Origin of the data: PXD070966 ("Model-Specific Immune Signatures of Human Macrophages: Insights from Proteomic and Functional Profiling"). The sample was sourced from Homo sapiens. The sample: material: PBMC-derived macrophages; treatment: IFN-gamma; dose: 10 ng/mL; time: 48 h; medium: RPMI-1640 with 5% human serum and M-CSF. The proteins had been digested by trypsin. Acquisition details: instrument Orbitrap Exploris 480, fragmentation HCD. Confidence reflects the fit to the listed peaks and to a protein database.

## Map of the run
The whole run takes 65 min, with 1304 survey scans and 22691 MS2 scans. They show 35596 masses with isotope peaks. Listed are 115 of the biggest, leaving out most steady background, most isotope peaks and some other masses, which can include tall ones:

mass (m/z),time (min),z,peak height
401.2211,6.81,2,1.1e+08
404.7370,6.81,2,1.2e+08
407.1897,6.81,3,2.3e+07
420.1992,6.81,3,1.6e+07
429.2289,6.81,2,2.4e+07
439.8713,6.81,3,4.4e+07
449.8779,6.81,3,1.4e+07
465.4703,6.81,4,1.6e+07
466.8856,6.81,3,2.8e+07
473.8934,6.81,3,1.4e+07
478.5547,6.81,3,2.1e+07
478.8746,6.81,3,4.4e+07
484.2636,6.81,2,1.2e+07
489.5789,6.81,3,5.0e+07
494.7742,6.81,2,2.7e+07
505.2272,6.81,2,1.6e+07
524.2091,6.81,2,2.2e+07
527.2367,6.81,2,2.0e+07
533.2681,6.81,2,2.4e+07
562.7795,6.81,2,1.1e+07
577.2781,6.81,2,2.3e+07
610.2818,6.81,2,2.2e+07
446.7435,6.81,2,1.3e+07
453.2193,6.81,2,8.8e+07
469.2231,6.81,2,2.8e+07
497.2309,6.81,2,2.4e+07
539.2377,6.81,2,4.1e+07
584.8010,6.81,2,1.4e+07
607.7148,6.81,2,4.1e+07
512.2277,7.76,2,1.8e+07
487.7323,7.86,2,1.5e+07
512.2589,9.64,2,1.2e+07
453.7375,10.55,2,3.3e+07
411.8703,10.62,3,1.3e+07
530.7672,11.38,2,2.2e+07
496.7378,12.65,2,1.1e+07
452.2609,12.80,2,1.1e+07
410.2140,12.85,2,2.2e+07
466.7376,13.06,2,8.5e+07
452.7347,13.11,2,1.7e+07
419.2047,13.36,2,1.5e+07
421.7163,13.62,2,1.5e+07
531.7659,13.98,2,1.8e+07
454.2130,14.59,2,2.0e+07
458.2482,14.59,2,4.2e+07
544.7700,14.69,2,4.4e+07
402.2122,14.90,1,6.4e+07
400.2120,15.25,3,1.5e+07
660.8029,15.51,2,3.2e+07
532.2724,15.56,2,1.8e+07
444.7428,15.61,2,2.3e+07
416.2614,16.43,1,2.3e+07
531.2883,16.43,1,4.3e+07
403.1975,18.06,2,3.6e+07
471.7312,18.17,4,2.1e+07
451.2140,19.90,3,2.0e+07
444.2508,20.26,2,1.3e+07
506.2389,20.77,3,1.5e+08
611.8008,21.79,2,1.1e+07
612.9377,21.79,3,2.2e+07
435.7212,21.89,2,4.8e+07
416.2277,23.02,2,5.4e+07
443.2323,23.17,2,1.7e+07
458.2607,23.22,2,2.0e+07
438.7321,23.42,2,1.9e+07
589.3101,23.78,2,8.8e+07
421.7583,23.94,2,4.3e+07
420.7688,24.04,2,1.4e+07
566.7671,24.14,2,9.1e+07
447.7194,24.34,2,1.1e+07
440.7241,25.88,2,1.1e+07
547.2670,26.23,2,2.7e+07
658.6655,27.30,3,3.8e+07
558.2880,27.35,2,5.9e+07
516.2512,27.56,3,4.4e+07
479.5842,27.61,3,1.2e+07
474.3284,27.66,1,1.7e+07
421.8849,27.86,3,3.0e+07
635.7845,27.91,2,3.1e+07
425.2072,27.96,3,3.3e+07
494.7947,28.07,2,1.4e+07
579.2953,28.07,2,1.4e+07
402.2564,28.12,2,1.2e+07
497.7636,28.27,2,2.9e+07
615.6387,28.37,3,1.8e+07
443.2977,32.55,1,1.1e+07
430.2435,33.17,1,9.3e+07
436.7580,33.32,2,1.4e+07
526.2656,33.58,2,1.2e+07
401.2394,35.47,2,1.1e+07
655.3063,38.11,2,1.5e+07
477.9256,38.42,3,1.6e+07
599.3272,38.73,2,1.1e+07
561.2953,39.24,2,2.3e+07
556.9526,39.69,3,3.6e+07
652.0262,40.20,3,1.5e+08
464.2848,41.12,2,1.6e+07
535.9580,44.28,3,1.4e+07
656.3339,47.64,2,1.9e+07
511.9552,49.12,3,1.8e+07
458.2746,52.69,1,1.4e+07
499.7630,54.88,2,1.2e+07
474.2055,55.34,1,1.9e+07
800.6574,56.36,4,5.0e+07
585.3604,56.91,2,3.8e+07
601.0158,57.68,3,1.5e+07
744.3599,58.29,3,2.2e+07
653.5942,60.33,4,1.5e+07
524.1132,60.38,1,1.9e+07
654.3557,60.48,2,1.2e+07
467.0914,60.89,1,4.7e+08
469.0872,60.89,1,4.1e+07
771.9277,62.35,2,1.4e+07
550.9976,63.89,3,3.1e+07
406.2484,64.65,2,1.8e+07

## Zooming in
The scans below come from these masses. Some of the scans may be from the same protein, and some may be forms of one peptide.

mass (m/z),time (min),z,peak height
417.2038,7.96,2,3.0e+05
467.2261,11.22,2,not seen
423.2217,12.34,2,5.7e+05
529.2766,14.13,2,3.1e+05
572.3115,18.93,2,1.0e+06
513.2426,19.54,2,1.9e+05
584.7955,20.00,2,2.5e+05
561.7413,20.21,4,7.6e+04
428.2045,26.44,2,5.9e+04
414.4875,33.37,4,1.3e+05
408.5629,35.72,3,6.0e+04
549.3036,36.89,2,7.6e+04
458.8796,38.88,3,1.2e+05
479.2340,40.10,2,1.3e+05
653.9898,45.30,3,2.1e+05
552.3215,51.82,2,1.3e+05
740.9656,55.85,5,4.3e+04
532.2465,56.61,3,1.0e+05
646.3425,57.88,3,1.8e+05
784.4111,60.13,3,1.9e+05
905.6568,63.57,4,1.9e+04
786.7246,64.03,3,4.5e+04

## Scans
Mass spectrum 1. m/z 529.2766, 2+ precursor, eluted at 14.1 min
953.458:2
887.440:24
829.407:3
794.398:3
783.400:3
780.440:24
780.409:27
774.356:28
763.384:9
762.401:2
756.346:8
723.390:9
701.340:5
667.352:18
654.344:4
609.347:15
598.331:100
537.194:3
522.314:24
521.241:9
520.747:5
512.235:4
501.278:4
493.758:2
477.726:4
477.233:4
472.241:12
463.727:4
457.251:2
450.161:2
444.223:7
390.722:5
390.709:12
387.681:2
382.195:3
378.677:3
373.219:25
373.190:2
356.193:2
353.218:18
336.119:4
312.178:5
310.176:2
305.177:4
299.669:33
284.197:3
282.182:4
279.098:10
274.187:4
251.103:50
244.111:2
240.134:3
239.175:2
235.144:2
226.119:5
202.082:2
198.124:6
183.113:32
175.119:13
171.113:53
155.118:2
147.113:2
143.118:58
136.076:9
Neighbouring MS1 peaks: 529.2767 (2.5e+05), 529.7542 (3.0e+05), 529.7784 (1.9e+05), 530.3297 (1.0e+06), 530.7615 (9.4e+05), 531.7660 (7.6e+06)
Top hit: AVLC[Carbamidomethyl]P[Oxidation]QPTR
How sure: good, 90%
Assigned peaks: 143.118: a2, 171.113: b2, 175.119: y1, 284.197: b3, 356.193: y3-NH3, 373.190: VLC[Carbamidomethyl] internal, 373.219: y3, 378.677: y6-H2O++, 387.681: y6++, 444.223: b4, 493.758: y8++, 501.278: y4, 756.346: y6-H2O, 774.356: y6, 887.440: y7

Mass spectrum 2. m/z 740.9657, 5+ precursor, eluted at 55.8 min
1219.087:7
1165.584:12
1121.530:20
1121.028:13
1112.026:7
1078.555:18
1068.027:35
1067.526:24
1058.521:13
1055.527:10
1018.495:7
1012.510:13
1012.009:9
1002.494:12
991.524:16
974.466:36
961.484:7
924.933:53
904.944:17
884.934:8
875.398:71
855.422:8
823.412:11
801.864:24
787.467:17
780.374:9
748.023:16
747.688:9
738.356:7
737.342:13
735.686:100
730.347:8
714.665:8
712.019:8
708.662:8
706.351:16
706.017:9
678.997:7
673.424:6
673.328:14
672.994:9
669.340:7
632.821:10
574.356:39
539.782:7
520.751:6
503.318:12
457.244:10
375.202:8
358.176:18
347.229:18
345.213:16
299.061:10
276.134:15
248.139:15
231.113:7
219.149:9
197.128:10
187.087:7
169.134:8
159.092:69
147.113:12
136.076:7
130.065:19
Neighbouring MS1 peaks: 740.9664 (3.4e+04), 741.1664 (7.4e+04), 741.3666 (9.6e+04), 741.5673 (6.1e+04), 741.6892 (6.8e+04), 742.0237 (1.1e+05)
Top hit: no peptide assigned

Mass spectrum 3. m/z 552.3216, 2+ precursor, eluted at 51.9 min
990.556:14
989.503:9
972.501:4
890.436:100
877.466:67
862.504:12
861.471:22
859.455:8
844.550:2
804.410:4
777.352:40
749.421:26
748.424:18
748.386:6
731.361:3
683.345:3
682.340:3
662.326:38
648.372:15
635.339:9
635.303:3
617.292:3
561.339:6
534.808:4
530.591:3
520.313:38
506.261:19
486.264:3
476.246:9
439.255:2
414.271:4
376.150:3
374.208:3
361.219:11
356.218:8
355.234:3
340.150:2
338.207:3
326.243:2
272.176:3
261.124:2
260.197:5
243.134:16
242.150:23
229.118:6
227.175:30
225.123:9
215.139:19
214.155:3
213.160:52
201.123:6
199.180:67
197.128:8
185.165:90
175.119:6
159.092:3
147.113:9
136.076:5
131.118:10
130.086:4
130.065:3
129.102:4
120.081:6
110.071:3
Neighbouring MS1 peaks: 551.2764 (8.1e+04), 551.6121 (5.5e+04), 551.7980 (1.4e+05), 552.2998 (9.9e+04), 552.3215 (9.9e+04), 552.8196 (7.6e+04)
Top hit: LLEIDPYLK
How sure: good, 90%
Assigned peaks: 129.102: y1-H2O, 130.086: y1-NH3, 136.076: immonium Y, 147.113: y1, 199.180: a2, 227.175: b2, 260.197: y2, 338.207: b3-H2O, 356.218: b3, 374.208: PYL internal, 376.150: DPY internal, 520.313: y4, 635.339: y5, 748.424: y6, 859.455: y7-H2O, 877.466: y7, 990.556: y8
Likely also present: LVLDWDSVR (2+), giving 175.119: y1, 213.160: b2, 326.243: b3, 361.219: y3, 476.246: y4, 662.326: y5, 777.352: y6, 890.436: y7, 989.503: y8

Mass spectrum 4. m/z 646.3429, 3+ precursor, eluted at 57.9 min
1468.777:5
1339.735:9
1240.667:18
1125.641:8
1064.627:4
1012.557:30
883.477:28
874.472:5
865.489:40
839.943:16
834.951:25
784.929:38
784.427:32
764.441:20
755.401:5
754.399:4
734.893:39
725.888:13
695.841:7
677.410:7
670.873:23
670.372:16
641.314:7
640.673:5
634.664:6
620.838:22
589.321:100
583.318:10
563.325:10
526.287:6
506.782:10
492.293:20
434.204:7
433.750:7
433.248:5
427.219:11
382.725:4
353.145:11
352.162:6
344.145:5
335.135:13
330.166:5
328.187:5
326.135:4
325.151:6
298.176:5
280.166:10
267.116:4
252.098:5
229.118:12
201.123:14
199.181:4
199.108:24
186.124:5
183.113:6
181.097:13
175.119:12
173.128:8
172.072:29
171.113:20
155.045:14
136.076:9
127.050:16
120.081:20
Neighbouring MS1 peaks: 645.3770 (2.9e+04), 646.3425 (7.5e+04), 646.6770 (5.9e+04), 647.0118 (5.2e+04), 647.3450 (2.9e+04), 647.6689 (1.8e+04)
Top hit: GNPTVEVDLFTSK[Carbamidomethyl]GLFR
How sure: fair, 75%
Assigned peaks: 120.081: immonium F, 155.045: b2-NH3, 171.113: GL internal, 172.072: b2, 173.128: TV-CO internal, 175.119: y1, 181.097: PT-H2O internal, 183.113: TV-H2O internal, 199.108: PT internal, 201.123: TV internal, 229.118: VE internal, 252.098: b3-NH3, 280.166: PTV-H2O internal, 298.176: PTV internal, 326.135: EVD-H2O internal, 328.187: VEV internal, 330.166: TVE internal, 344.145: EVD internal, 352.162: b4-H2O, 353.145: b4-NH3, 382.725: y6++, 427.219: PTVE internal, 433.248: y7++, 492.293: y4, 506.782: y8++, 526.287: PTVEV internal, 563.325: y9++, 589.321: y15+++, 620.838: y10++, 640.673: p-NH3+++, 641.314: PTVEVD internal, 670.372: y11++, 670.873: y11++ 13C, 677.410: y5, 725.888: y12-H2O++, 734.893: y12++, 764.441: y6, 784.427: y13++, 784.929: y13++ 13C, 834.951: y14++, 865.489: y7, 874.472: y15-H2O++, 883.477: y15++, 1012.557: y8, 1125.641: y9, 1240.667: y10, 1339.735: y11, 1468.777: y12

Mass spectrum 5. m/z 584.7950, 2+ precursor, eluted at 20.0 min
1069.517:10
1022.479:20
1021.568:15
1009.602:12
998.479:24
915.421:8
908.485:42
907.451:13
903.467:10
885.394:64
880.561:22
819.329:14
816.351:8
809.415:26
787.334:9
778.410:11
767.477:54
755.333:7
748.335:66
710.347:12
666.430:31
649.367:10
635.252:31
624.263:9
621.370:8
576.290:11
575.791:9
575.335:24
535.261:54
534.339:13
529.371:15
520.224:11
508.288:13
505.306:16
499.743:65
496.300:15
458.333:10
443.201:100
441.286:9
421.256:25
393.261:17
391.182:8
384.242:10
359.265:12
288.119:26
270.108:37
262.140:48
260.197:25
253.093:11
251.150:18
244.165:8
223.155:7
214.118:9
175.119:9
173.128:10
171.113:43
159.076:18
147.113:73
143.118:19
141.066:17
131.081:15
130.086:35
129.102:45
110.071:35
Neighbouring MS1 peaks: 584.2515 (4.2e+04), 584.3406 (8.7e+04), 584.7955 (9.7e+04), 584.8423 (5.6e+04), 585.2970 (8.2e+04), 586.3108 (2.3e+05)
Top hit: VALHLDEEDK
How sure: firm, 99%
Assigned peaks: 110.071: immonium H, 129.102: y1-H2O, 130.086: y1-NH3, 143.118: a2, 147.113: y1, 171.113: b2, 223.155: LH-CO internal, 251.150: LH internal, 262.140: y2, 391.182: y3, 393.261: a4, 421.256: b4, 443.201: y7++, 499.743: y8++, 520.224: y4, 534.339: b5, 535.261: y9++, 575.791: p-H2O++, 576.290: p-H2O++ 13C, 621.370: a6, 635.252: y5, 649.367: b6, 748.335: y6, 778.410: b7, 885.394: y7, 907.451: b8, 998.479: y8, 1022.479: b9, 1069.517: y9
Likely also present: GTEITHAVVIK (2+), giving 159.076: b2, 260.197: y2, 288.119: b3, 359.265: y3, 458.333: y4, 529.371: y5, 666.430: y6, 710.347: b7, 767.477: y7, 809.415: b8, 880.561: y8, 908.485: b9, 1009.602: y9, 1021.568: b10

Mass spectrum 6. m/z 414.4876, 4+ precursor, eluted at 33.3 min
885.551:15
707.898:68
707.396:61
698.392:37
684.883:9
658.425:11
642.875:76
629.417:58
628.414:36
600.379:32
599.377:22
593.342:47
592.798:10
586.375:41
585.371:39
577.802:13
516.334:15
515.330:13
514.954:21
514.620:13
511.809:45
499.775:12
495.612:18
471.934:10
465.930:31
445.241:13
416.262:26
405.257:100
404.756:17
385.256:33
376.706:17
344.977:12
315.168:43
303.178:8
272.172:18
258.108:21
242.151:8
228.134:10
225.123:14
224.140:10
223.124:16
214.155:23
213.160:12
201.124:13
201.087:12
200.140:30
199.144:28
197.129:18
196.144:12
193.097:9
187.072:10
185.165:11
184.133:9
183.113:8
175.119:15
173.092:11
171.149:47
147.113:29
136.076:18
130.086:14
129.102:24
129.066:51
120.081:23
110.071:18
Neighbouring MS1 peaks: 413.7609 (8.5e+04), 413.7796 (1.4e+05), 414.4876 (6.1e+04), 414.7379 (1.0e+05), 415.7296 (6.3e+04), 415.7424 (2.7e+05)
Top hit: IGAEVYHNLK[Carbamidomethyl]NVIK
How sure: fair, 70%
Assigned peaks: 110.071: immonium H, 129.102: y1-H2O, 130.086: y1-NH3, 136.076: immonium Y, 147.113: y1, 214.155: a3, 224.140: b3-H2O, 242.151: b3, 258.108: GAE internal, 471.934: y11+++, 495.612: y12+++, 511.809: y8++, 514.620: y13+++, 514.954: y13+++ 13C, 593.342: y9++, 642.875: y10++, 658.425: y5, 698.392: y11-H2O++, 707.396: y11++, 707.898: y11++ 13C, 885.551: y7

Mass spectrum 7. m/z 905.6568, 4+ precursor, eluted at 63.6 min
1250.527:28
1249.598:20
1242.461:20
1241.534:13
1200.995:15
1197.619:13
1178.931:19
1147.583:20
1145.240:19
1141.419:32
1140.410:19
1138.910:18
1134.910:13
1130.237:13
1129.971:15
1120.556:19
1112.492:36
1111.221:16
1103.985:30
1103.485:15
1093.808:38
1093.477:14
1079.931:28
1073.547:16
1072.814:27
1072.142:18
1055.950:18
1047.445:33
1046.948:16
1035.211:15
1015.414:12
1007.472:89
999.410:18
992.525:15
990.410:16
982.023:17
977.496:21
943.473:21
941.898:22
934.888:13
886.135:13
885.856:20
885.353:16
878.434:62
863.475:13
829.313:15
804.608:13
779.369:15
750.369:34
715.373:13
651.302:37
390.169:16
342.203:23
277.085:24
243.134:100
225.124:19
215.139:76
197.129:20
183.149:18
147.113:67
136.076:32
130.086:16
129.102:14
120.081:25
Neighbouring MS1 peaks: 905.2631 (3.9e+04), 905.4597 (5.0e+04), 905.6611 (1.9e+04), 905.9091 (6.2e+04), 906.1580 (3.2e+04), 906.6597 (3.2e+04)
Top hit: EIVPYNM[Dioxidation]AHNAEHEAC[Carbamidomethyl]DLLMEIEQVDM[Oxidation]LEK
How sure: speculative, 20%
Next best: EIVPYNMAHNAEHEAC[Carbamidomethyl]DLLM[Dioxidation]EIEQVDM[Oxidation]LEK [speculative, 15%]
The fragments leave the site open.
Assigned peaks (top candidate): 129.102: y1-H2O, 130.086: y1-NH3, 136.076: immonium Y, 147.113: y1, 197.129: VP internal, 215.139: a2, 225.124: b2-H2O, 243.134: b2, 342.203: b3, 390.169: M[Oxidation]LE internal, 651.302: y5, 750.369: y6, 878.434: y7, 943.473: y8-CH4SO, 1007.472: y8, 1093.477: y27+++, 1093.808: y27+++ 13C, 1120.556: y9, 1241.534: b21-H2O++, 1249.598: y10, 1250.527: b21++

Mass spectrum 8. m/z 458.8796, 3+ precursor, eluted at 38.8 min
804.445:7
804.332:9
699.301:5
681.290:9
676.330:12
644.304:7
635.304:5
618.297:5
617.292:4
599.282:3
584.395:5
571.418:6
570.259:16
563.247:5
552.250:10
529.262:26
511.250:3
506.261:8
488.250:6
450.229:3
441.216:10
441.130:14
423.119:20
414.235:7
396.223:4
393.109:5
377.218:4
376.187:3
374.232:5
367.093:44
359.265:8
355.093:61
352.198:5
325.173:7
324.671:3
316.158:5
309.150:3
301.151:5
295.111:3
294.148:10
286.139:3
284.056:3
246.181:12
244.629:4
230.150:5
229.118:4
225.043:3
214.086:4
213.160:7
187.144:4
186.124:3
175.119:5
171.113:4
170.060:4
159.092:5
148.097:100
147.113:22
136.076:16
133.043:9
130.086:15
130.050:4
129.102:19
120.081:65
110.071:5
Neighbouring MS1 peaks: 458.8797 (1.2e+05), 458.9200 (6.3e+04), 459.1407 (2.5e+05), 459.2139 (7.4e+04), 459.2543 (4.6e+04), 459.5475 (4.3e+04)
Top hit: DGKLDFEEFM[Oxidation]K
How sure: firm, 99%
Assigned peaks: 120.081: immonium F, 129.102: y1-H2O, 130.086: y1-NH3, 147.113: y1, 230.150: y2-CH4SO, 294.148: y2, 301.151: b3, 376.187: LDF internal, 377.218: y3-CH4SO, 396.223: b4-H2O, 414.235: b4, 441.216: y3, 506.261: y4-CH4SO, 511.250: b5-H2O, 529.262: b5, 552.250: y4-H2O, 570.259: y4, 635.304: y5-CH4SO, 676.330: b6, 681.290: y5-H2O, 699.301: y5
Likely also present: TLHYEC[Carbamidomethyl]IVLVK (3+), giving 246.181: y2, 352.198: b3, 359.265: y3, 571.418: y5, 644.304: b5, 804.332: b6

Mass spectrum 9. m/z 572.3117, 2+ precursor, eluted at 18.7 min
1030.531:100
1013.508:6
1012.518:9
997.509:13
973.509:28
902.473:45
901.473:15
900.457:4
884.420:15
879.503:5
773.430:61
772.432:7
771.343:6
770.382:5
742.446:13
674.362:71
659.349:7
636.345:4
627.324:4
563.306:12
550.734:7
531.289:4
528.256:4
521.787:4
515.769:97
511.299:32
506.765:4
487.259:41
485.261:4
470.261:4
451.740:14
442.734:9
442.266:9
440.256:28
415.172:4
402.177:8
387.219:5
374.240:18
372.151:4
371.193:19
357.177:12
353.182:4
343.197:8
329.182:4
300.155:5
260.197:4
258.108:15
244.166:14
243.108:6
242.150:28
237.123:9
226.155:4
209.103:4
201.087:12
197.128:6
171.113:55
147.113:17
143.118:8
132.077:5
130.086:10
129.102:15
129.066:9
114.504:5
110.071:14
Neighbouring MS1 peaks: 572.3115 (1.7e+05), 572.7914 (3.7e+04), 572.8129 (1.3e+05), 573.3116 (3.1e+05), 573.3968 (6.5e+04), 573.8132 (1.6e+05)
Top hit: IGAEVYHNLK
How sure: firm, 99%
Assigned peaks: 110.071: immonium H, 129.066: GA internal, 129.102: y1-H2O, 130.086: y1-NH3, 143.118: a2, 147.113: y1, 171.113: b2, 201.087: AE internal, 242.150: b3, 258.108: GAE internal, 260.197: y2, 300.155: AEV internal, 343.197: a4, 353.182: b4-H2O, 357.177: GAEV internal, 371.193: b4, 374.240: y3, 387.219: y6++, 415.172: YHN internal, 442.266: a5, 442.734: y7-H2O++, 451.740: y7++, 470.261: b5, 487.259: y8++, 506.765: y9-H2O++, 511.299: y4, 515.769: y9++, 528.256: YHNL internal, 563.306: p-H2O++, 674.362: y5, 770.382: b7, 773.430: y6, 884.420: b8, 902.473: y7, 973.509: y8, 997.509: b9, 1012.518: y9-H2O, 1013.508: y9-NH3, 1030.531: y9

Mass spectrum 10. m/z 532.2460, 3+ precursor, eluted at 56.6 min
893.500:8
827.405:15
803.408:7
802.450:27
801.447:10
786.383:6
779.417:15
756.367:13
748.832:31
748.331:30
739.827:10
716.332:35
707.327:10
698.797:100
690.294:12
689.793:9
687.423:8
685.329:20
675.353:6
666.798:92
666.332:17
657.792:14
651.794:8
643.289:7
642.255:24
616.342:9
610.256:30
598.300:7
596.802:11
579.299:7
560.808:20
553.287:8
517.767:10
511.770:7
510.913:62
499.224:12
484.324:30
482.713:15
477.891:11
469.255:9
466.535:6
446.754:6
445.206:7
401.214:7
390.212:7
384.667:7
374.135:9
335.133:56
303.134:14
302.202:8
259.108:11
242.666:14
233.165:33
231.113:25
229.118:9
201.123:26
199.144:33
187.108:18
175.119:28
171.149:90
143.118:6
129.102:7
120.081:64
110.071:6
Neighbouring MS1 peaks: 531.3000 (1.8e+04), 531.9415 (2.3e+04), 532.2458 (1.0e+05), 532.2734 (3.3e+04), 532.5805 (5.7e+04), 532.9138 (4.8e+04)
Top hit: VVIGM[Oxidation]DVAASEFFR with a calcium ion in place of two protons (+37.947 Da) (unlocalised)
How sure: good, 90%
Assigned peaks: 120.081: immonium F, 171.149: a2, 175.119: y1, 199.144: b2, 469.255: y3, 499.224: y13+++, 510.913: p-CH4SO+++, 598.300: y4, 610.256: y11-CH4SO++, 642.255: y11++, 666.798: y12-CH4SO++, 685.329: y5, 689.793: y12-H2O++, 690.294: y12-H2O++ 13C, 698.797: y12++, 716.332: y13-CH4SO++, 748.331: y13++, 748.832: y13++ 13C, 756.367: y6, 827.405: y7

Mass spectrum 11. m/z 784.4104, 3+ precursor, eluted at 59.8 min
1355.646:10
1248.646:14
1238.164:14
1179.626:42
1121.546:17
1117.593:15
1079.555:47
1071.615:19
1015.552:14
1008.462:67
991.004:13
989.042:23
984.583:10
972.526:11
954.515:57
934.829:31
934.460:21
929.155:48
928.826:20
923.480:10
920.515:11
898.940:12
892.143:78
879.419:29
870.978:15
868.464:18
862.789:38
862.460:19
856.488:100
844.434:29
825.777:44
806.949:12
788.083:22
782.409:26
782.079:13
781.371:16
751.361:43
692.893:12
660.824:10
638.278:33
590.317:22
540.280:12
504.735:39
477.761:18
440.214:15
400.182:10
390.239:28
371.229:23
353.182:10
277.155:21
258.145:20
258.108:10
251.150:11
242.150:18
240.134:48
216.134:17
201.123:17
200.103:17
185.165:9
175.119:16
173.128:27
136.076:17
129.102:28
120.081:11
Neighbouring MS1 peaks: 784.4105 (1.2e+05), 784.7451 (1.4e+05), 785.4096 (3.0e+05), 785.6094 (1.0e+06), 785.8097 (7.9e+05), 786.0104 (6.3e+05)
Top hit: not identified

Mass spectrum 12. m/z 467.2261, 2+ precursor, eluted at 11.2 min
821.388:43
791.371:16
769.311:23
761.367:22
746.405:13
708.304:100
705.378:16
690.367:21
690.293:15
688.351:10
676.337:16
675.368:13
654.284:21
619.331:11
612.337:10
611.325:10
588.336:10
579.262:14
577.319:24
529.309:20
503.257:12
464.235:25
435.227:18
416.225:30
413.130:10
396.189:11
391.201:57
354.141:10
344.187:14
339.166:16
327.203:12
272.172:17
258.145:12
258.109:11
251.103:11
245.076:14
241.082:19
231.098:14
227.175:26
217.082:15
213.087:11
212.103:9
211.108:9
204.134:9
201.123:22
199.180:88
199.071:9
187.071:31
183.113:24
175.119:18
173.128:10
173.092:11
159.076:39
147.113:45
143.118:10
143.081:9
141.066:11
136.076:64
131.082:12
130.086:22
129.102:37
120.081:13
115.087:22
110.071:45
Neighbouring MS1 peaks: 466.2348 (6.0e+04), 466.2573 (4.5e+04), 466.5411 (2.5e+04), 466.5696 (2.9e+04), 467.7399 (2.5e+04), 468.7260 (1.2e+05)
Top hit: AADM[Oxidation]LSGPR
How sure: good, 90%
Assigned peaks: 115.087: a2, 143.081: b2, 175.119: y1, 258.109: b3, 272.172: y2, 396.189: y7++, 416.225: y4, 435.227: p-CH4SO++, 529.309: y5, 791.371: y7

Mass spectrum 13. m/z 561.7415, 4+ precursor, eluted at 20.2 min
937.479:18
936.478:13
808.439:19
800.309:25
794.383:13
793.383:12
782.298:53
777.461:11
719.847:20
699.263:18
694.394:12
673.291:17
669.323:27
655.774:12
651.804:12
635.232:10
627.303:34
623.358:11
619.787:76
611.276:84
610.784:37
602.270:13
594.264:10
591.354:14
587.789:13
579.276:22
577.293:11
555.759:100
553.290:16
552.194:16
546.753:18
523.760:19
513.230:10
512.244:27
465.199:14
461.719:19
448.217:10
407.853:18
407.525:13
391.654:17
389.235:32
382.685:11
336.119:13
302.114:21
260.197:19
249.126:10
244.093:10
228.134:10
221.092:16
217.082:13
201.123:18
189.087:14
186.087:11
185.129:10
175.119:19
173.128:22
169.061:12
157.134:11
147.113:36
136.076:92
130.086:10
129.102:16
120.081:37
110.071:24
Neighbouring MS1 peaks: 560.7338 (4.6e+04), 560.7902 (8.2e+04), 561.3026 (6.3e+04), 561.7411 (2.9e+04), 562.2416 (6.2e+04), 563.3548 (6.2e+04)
Top hit: YGDSEFTVQSTTGHC[Carbamidomethyl]VHM[Dioxidation]R
How sure: speculative, 35%
Assigned peaks: 110.071: immonium H, 120.081: immonium F, 136.076: immonium Y, 175.119: y1, 221.092: b2, 336.119: b3, 465.199: SEFT internal, 552.194: b5, 673.291: y11++, 699.263: b6, 782.298: b7-H2O, 800.309: b7

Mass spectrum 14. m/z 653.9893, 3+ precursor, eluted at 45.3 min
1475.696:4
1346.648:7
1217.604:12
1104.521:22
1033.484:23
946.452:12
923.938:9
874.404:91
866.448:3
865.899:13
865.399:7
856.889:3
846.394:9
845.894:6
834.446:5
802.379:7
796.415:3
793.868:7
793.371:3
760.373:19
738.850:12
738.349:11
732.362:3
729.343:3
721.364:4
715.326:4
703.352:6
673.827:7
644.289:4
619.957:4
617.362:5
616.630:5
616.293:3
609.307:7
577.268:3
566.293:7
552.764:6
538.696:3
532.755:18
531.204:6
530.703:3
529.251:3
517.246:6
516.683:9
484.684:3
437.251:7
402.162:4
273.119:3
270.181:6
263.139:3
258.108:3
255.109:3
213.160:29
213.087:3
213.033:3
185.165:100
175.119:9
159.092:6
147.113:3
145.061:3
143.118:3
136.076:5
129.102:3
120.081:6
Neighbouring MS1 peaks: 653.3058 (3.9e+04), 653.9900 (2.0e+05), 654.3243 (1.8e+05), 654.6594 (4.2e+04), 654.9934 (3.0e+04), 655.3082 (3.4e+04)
Top hit: LVGSQEELASWGHEYVR
How sure: firm, 99%
Assigned peaks: 136.076: immonium Y, 145.061: GS internal, 159.092: immonium W, 175.119: y1, 185.165: a2, 213.160: b2, 255.109: GSQ-H2O internal, 258.108: QE internal, 263.139: YV internal, 270.181: b3, 273.119: GSQ internal, 402.162: GSQE internal, 437.251: y3, 517.246: y8++, 552.764: y9++, 566.293: y4, 609.307: y10++, 616.293: y16+++, 616.630: y16+++ 13C, 673.827: y11++, 703.352: y5, 729.343: y12-H2O++, 738.349: y12++, 738.850: y12++ 13C, 760.373: y6, 793.371: y13-H2O++, 793.868: y13-NH3++, 802.379: y13++, 845.894: y14++, 846.394: y14++ 13C, 865.399: y15-H2O++, 865.899: y15-NH3++, 874.404: y15++, 923.938: y16++, 946.452: y7, 1033.484: y8, 1104.521: y9, 1217.604: y10, 1346.648: y11, 1475.696: y12

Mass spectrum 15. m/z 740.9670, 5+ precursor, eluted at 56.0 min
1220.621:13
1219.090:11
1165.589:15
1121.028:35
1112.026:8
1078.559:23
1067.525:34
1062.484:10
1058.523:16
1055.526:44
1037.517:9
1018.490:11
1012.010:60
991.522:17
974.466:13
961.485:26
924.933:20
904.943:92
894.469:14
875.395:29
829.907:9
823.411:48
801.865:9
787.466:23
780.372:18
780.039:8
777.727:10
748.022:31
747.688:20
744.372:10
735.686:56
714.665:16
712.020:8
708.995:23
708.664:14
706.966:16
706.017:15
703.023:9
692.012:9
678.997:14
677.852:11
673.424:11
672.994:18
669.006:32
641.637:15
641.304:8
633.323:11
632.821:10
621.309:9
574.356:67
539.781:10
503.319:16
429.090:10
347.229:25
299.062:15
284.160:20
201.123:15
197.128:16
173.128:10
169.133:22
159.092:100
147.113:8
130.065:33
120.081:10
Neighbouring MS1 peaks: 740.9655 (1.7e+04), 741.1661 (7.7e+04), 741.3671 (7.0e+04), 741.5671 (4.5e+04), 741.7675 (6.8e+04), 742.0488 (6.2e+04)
Top hit: no reliable match

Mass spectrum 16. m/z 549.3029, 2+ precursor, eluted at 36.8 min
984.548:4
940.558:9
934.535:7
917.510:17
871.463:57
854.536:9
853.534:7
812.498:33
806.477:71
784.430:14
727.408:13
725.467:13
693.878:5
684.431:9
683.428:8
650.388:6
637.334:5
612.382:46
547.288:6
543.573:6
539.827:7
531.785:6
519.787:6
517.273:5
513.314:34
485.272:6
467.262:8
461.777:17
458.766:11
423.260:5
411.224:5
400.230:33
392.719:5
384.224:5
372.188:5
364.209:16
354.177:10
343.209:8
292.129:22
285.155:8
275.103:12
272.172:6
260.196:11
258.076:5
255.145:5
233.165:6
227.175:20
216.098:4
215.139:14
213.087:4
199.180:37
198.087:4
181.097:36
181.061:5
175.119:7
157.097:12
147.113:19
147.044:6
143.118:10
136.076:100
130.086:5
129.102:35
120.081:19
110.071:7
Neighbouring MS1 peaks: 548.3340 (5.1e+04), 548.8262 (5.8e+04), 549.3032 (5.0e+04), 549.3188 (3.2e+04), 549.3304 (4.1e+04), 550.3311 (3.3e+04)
Top hit: YQGVNLYIK
How sure: firm, 99%
Assigned peaks: 129.102: y1-H2O, 130.086: y1-NH3, 136.076: immonium Y, 147.113: y1, 260.196: y2, 275.103: b2-NH3, 285.155: QGV internal, 292.129: b2, 384.224: GVNL internal, 423.260: y3, 650.388: y5, 806.477: y7, 917.510: y8-NH3, 934.535: y8

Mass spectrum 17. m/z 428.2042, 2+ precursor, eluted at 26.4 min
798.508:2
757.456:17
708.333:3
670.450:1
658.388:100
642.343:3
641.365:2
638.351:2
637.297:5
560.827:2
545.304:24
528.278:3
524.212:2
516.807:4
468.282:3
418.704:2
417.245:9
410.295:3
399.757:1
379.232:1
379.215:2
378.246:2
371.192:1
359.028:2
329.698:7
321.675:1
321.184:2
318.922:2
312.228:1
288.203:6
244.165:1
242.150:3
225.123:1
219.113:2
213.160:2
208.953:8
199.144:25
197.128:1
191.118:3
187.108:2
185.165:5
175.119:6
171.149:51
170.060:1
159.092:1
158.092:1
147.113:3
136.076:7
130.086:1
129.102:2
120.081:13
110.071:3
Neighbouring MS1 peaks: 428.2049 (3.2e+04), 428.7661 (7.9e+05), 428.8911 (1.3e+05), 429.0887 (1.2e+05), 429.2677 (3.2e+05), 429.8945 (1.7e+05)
Top hit: not identified

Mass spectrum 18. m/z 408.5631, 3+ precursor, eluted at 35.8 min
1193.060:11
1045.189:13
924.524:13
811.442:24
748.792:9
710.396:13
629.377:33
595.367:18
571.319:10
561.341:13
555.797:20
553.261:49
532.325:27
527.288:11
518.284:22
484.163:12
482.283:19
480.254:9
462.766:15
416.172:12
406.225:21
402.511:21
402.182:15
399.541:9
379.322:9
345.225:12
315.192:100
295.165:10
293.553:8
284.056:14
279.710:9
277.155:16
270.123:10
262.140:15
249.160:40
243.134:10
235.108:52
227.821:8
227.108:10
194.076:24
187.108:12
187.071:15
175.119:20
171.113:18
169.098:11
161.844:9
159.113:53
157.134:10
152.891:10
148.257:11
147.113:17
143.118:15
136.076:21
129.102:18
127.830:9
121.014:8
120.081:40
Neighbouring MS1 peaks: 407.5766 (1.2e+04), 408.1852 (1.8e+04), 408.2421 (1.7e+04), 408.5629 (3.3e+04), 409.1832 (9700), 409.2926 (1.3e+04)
Top hit: LGELTDLHGLR
How sure: firm, 99%
Assigned peaks: 143.118: a2, 171.113: b2, 175.119: y1, 345.225: y3, 406.225: y7++, 462.766: y8++, 482.283: y4, 518.284: y9-H2O++, 527.288: y9++, 555.797: y10++, 595.367: y5, 710.396: y6, 811.442: y7, 924.524: y8

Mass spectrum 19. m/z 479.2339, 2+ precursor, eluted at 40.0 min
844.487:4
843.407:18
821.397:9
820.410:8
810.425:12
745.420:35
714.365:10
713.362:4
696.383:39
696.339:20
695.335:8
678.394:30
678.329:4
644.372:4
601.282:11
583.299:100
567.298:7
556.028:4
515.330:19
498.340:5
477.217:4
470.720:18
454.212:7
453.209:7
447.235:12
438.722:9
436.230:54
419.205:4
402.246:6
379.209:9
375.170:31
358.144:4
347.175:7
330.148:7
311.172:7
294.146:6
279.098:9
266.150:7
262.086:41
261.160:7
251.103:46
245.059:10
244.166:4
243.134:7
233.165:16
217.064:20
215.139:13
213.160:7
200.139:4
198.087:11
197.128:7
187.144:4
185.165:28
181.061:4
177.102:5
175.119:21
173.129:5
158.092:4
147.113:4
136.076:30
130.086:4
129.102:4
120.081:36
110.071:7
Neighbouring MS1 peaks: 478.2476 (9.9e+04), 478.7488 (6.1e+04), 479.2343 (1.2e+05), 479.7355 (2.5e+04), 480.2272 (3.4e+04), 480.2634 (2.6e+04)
Top hit: M[Oxidation]NIFGGFR
How sure: firm, 99%
Assigned peaks: 120.081: immonium F, 158.092: y1-NH3, 175.119: y1, 198.087: b2-CH4SO, 233.165: IF-CO internal, 245.059: b2-NH3, 261.160: IF internal, 262.086: b2, 311.172: b3-CH4SO, 347.175: a3, 358.144: b3-NH3, 375.170: b3, 379.209: y3, 419.205: y4-NH3, 436.230: y4, 447.235: p-CH4SO++, 470.720: p-NH3++, 583.299: y5, 696.383: y6, 810.425: y7

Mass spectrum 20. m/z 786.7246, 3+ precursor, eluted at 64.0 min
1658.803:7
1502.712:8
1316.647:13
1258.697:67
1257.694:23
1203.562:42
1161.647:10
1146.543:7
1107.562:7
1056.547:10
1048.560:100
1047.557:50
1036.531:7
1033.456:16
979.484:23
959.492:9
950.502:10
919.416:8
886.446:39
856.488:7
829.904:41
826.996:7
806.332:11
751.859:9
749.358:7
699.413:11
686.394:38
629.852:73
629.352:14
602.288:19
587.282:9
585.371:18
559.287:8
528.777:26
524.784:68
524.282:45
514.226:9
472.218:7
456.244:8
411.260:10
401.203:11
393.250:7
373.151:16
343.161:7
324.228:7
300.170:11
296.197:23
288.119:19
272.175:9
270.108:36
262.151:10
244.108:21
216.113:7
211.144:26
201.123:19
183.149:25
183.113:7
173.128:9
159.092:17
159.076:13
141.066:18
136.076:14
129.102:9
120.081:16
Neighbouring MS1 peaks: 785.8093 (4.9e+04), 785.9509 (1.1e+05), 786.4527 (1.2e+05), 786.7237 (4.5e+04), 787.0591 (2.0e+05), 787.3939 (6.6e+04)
Top hit: GTELWLGVDALGLNIYEHDDK
How sure: firm, 99%
Assigned peaks: 129.102: y1-H2O, 136.076: immonium Y, 141.066: b2-H2O, 159.076: b2, 159.092: immonium W, 270.108: b3-H2O, 288.119: b3, 343.161: GVDA internal, 401.203: b4, 514.226: y4, 559.287: a5, 587.282: b5, 602.288: y10++, 751.859: y13++, 806.332: y6, 829.904: y15++, 886.446: y16++, 919.416: y7, 979.484: y17++, 1033.456: y8, 1146.543: y9, 1203.562: y10, 1316.647: y11, 1502.712: y13, 1658.803: y15
Likely also present: ISLPLPNFSSLNLR (2+), giving 201.123: b2, 411.260: b4, 950.502: y8, 1047.557: y9, 1257.694: y11

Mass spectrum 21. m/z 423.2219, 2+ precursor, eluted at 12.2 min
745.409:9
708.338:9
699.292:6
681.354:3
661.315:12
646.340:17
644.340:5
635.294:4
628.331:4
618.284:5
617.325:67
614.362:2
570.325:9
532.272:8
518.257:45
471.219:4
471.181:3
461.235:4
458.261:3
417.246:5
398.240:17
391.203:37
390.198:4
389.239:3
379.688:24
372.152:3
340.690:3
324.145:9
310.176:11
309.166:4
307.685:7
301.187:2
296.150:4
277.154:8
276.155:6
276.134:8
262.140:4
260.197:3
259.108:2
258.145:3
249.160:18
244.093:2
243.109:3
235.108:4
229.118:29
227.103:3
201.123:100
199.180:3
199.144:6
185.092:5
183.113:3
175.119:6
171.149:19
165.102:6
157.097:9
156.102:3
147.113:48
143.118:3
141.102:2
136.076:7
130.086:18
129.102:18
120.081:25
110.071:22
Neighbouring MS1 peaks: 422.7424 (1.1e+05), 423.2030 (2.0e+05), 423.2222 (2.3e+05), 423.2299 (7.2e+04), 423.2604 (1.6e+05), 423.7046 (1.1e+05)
Top hit: DIVGANEK
How sure: firm, 99%
Assigned peaks: 129.102: y1-H2O, 130.086: y1-NH3, 147.113: y1, 157.097: VG internal, 201.123: a2, 229.118: b2, 243.109: GAN internal, 244.093: NE internal, 258.145: y2-H2O, 276.155: y2, 309.166: y6++, 310.176: b3-H2O, 372.152: GANE internal, 390.198: y3, 461.235: y4, 518.257: y5, 617.325: y6

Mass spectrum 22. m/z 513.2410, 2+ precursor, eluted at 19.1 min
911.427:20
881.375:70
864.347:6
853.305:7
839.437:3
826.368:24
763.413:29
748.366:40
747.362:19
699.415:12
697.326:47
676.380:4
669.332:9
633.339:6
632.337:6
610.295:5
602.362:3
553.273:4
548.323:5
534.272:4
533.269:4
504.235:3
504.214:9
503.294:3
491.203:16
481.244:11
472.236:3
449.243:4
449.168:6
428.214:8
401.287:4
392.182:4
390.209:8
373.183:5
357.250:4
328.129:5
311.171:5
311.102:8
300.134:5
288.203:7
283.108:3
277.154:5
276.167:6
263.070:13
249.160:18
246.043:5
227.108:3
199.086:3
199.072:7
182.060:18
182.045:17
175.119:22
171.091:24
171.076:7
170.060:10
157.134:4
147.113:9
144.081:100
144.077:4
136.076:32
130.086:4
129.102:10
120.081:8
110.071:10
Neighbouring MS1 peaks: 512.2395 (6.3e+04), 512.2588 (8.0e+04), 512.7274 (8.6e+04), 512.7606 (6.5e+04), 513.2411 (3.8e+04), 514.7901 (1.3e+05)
Top hit: DM[Oxidation]SQM[Oxidation]ILR
How sure: good, 90%
Assigned peaks: 175.119: y1, 199.072: b2-CH4SO, 263.070: b2, 288.203: y2, 401.287: y3, 481.244: p-CH4SO++, 504.235: p-H2O++, 548.323: y4, 676.380: y5, 699.415: y6-CH4SO, 763.413: y6
Likely also present: IYDVEQTR (2+), giving 276.167: y2, 277.154: b2, 392.182: b3, 533.269: y4, 632.337: y5, 747.362: y6

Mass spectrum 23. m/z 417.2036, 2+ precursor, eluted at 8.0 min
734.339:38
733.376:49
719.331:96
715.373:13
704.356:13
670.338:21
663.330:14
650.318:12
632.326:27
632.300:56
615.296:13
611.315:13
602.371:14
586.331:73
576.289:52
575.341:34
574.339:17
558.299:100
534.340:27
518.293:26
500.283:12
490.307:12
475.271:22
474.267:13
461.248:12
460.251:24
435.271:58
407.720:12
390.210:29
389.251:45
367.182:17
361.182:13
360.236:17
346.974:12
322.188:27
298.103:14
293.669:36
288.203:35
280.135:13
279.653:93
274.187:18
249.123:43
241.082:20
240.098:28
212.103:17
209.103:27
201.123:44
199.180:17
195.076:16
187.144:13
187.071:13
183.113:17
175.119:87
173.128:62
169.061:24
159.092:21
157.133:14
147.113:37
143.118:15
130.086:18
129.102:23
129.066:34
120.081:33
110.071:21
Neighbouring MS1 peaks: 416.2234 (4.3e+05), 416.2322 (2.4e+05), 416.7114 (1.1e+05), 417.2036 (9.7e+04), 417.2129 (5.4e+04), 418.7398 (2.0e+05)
Top hit: EGEETLR
How sure: good, 90%
Assigned peaks: 169.061: b2-H2O, 175.119: y1, 187.071: b2, 288.203: y2, 298.103: b3-H2O, 389.251: y3, 500.283: y4-H2O, 518.293: y4, 704.356: y6

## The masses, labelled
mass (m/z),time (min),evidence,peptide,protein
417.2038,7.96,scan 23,EGEETLR,KYNU
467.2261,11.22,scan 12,AADM[Oxidation]LSGPR,ALDH4A1
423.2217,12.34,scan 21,DIVGANEK,KYNU
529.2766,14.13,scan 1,AVLC[Carbamidomethyl]P[Oxidation]QPTR,RAC2
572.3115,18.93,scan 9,IGAEVYHNLK,ENO1
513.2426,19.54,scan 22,DM[Oxidation]SQM[Oxidation]ILR,PADI2
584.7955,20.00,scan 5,VALHLDEEDK,KYNU
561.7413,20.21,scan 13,YGDSEFTVQSTTGHC[Carbamidomethyl]VHM[Dioxidation]R (only a guess),"HNRNPF, if the peptide is right"
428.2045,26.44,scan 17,unknown,-
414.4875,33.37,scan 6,IGAEVYHNLK[Carbamidomethyl]NVIK (uncertain),"ENO1, if the peptide is right"
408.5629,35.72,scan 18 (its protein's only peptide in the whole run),LGELTDLHGLR,UNC13D (rests on one peptide)
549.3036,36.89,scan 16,YQGVNLYIK,PABPC4
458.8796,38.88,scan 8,DGKLDFEEFM[Oxidation]K,SLC25A24
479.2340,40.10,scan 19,M[Oxidation]NIFGGFR,SLC25A24
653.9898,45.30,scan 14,LVGSQEELASWGHEYVR,PSMD2
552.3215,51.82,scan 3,LLEIDPYLK,-
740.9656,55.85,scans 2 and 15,unknown,-
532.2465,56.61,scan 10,VVIGM[Oxidation]DVAASEFFR with a calcium ion in place of two protons (+37.947 Da) (unlocalised),ENO1
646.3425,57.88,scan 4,GNPTVEVDLFTSK[Carbamidomethyl]GLFR (uncertain),"ENO1, if the peptide is right"
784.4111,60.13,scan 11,unknown,-
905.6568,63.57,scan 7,EIVPYNM[Dioxidation]AHNAEHEAC[Carbamidomethyl]DLLMEIEQVDM[Oxidation]LEK (only a guess),"PSMD2, if the peptide is right"
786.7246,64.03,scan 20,GTELWLGVDALGLNIYEHDDK,RDX

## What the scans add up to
- Scans 5, 21 and 23: 3 peptides of Kynureninase (KYNU, Q16719). These scans cover residues 29-38, 122-129 and 194-200 of its 465 residues.
- Scans 8 and 19: 2 peptides of Mitochondrial adenyl nucleotide antiporter SLC25A24 (SLC25A24, Q6NUK1). These scans cover residues 72-82 and 232-239 of its 477 residues.
- Scans 9 and 10: 2 peptides of Alpha-enolase (ENO1, P06733). These scans cover residues 184-193 and 240-253 of its 434 residues. Scans 4 and 6 may belong here too.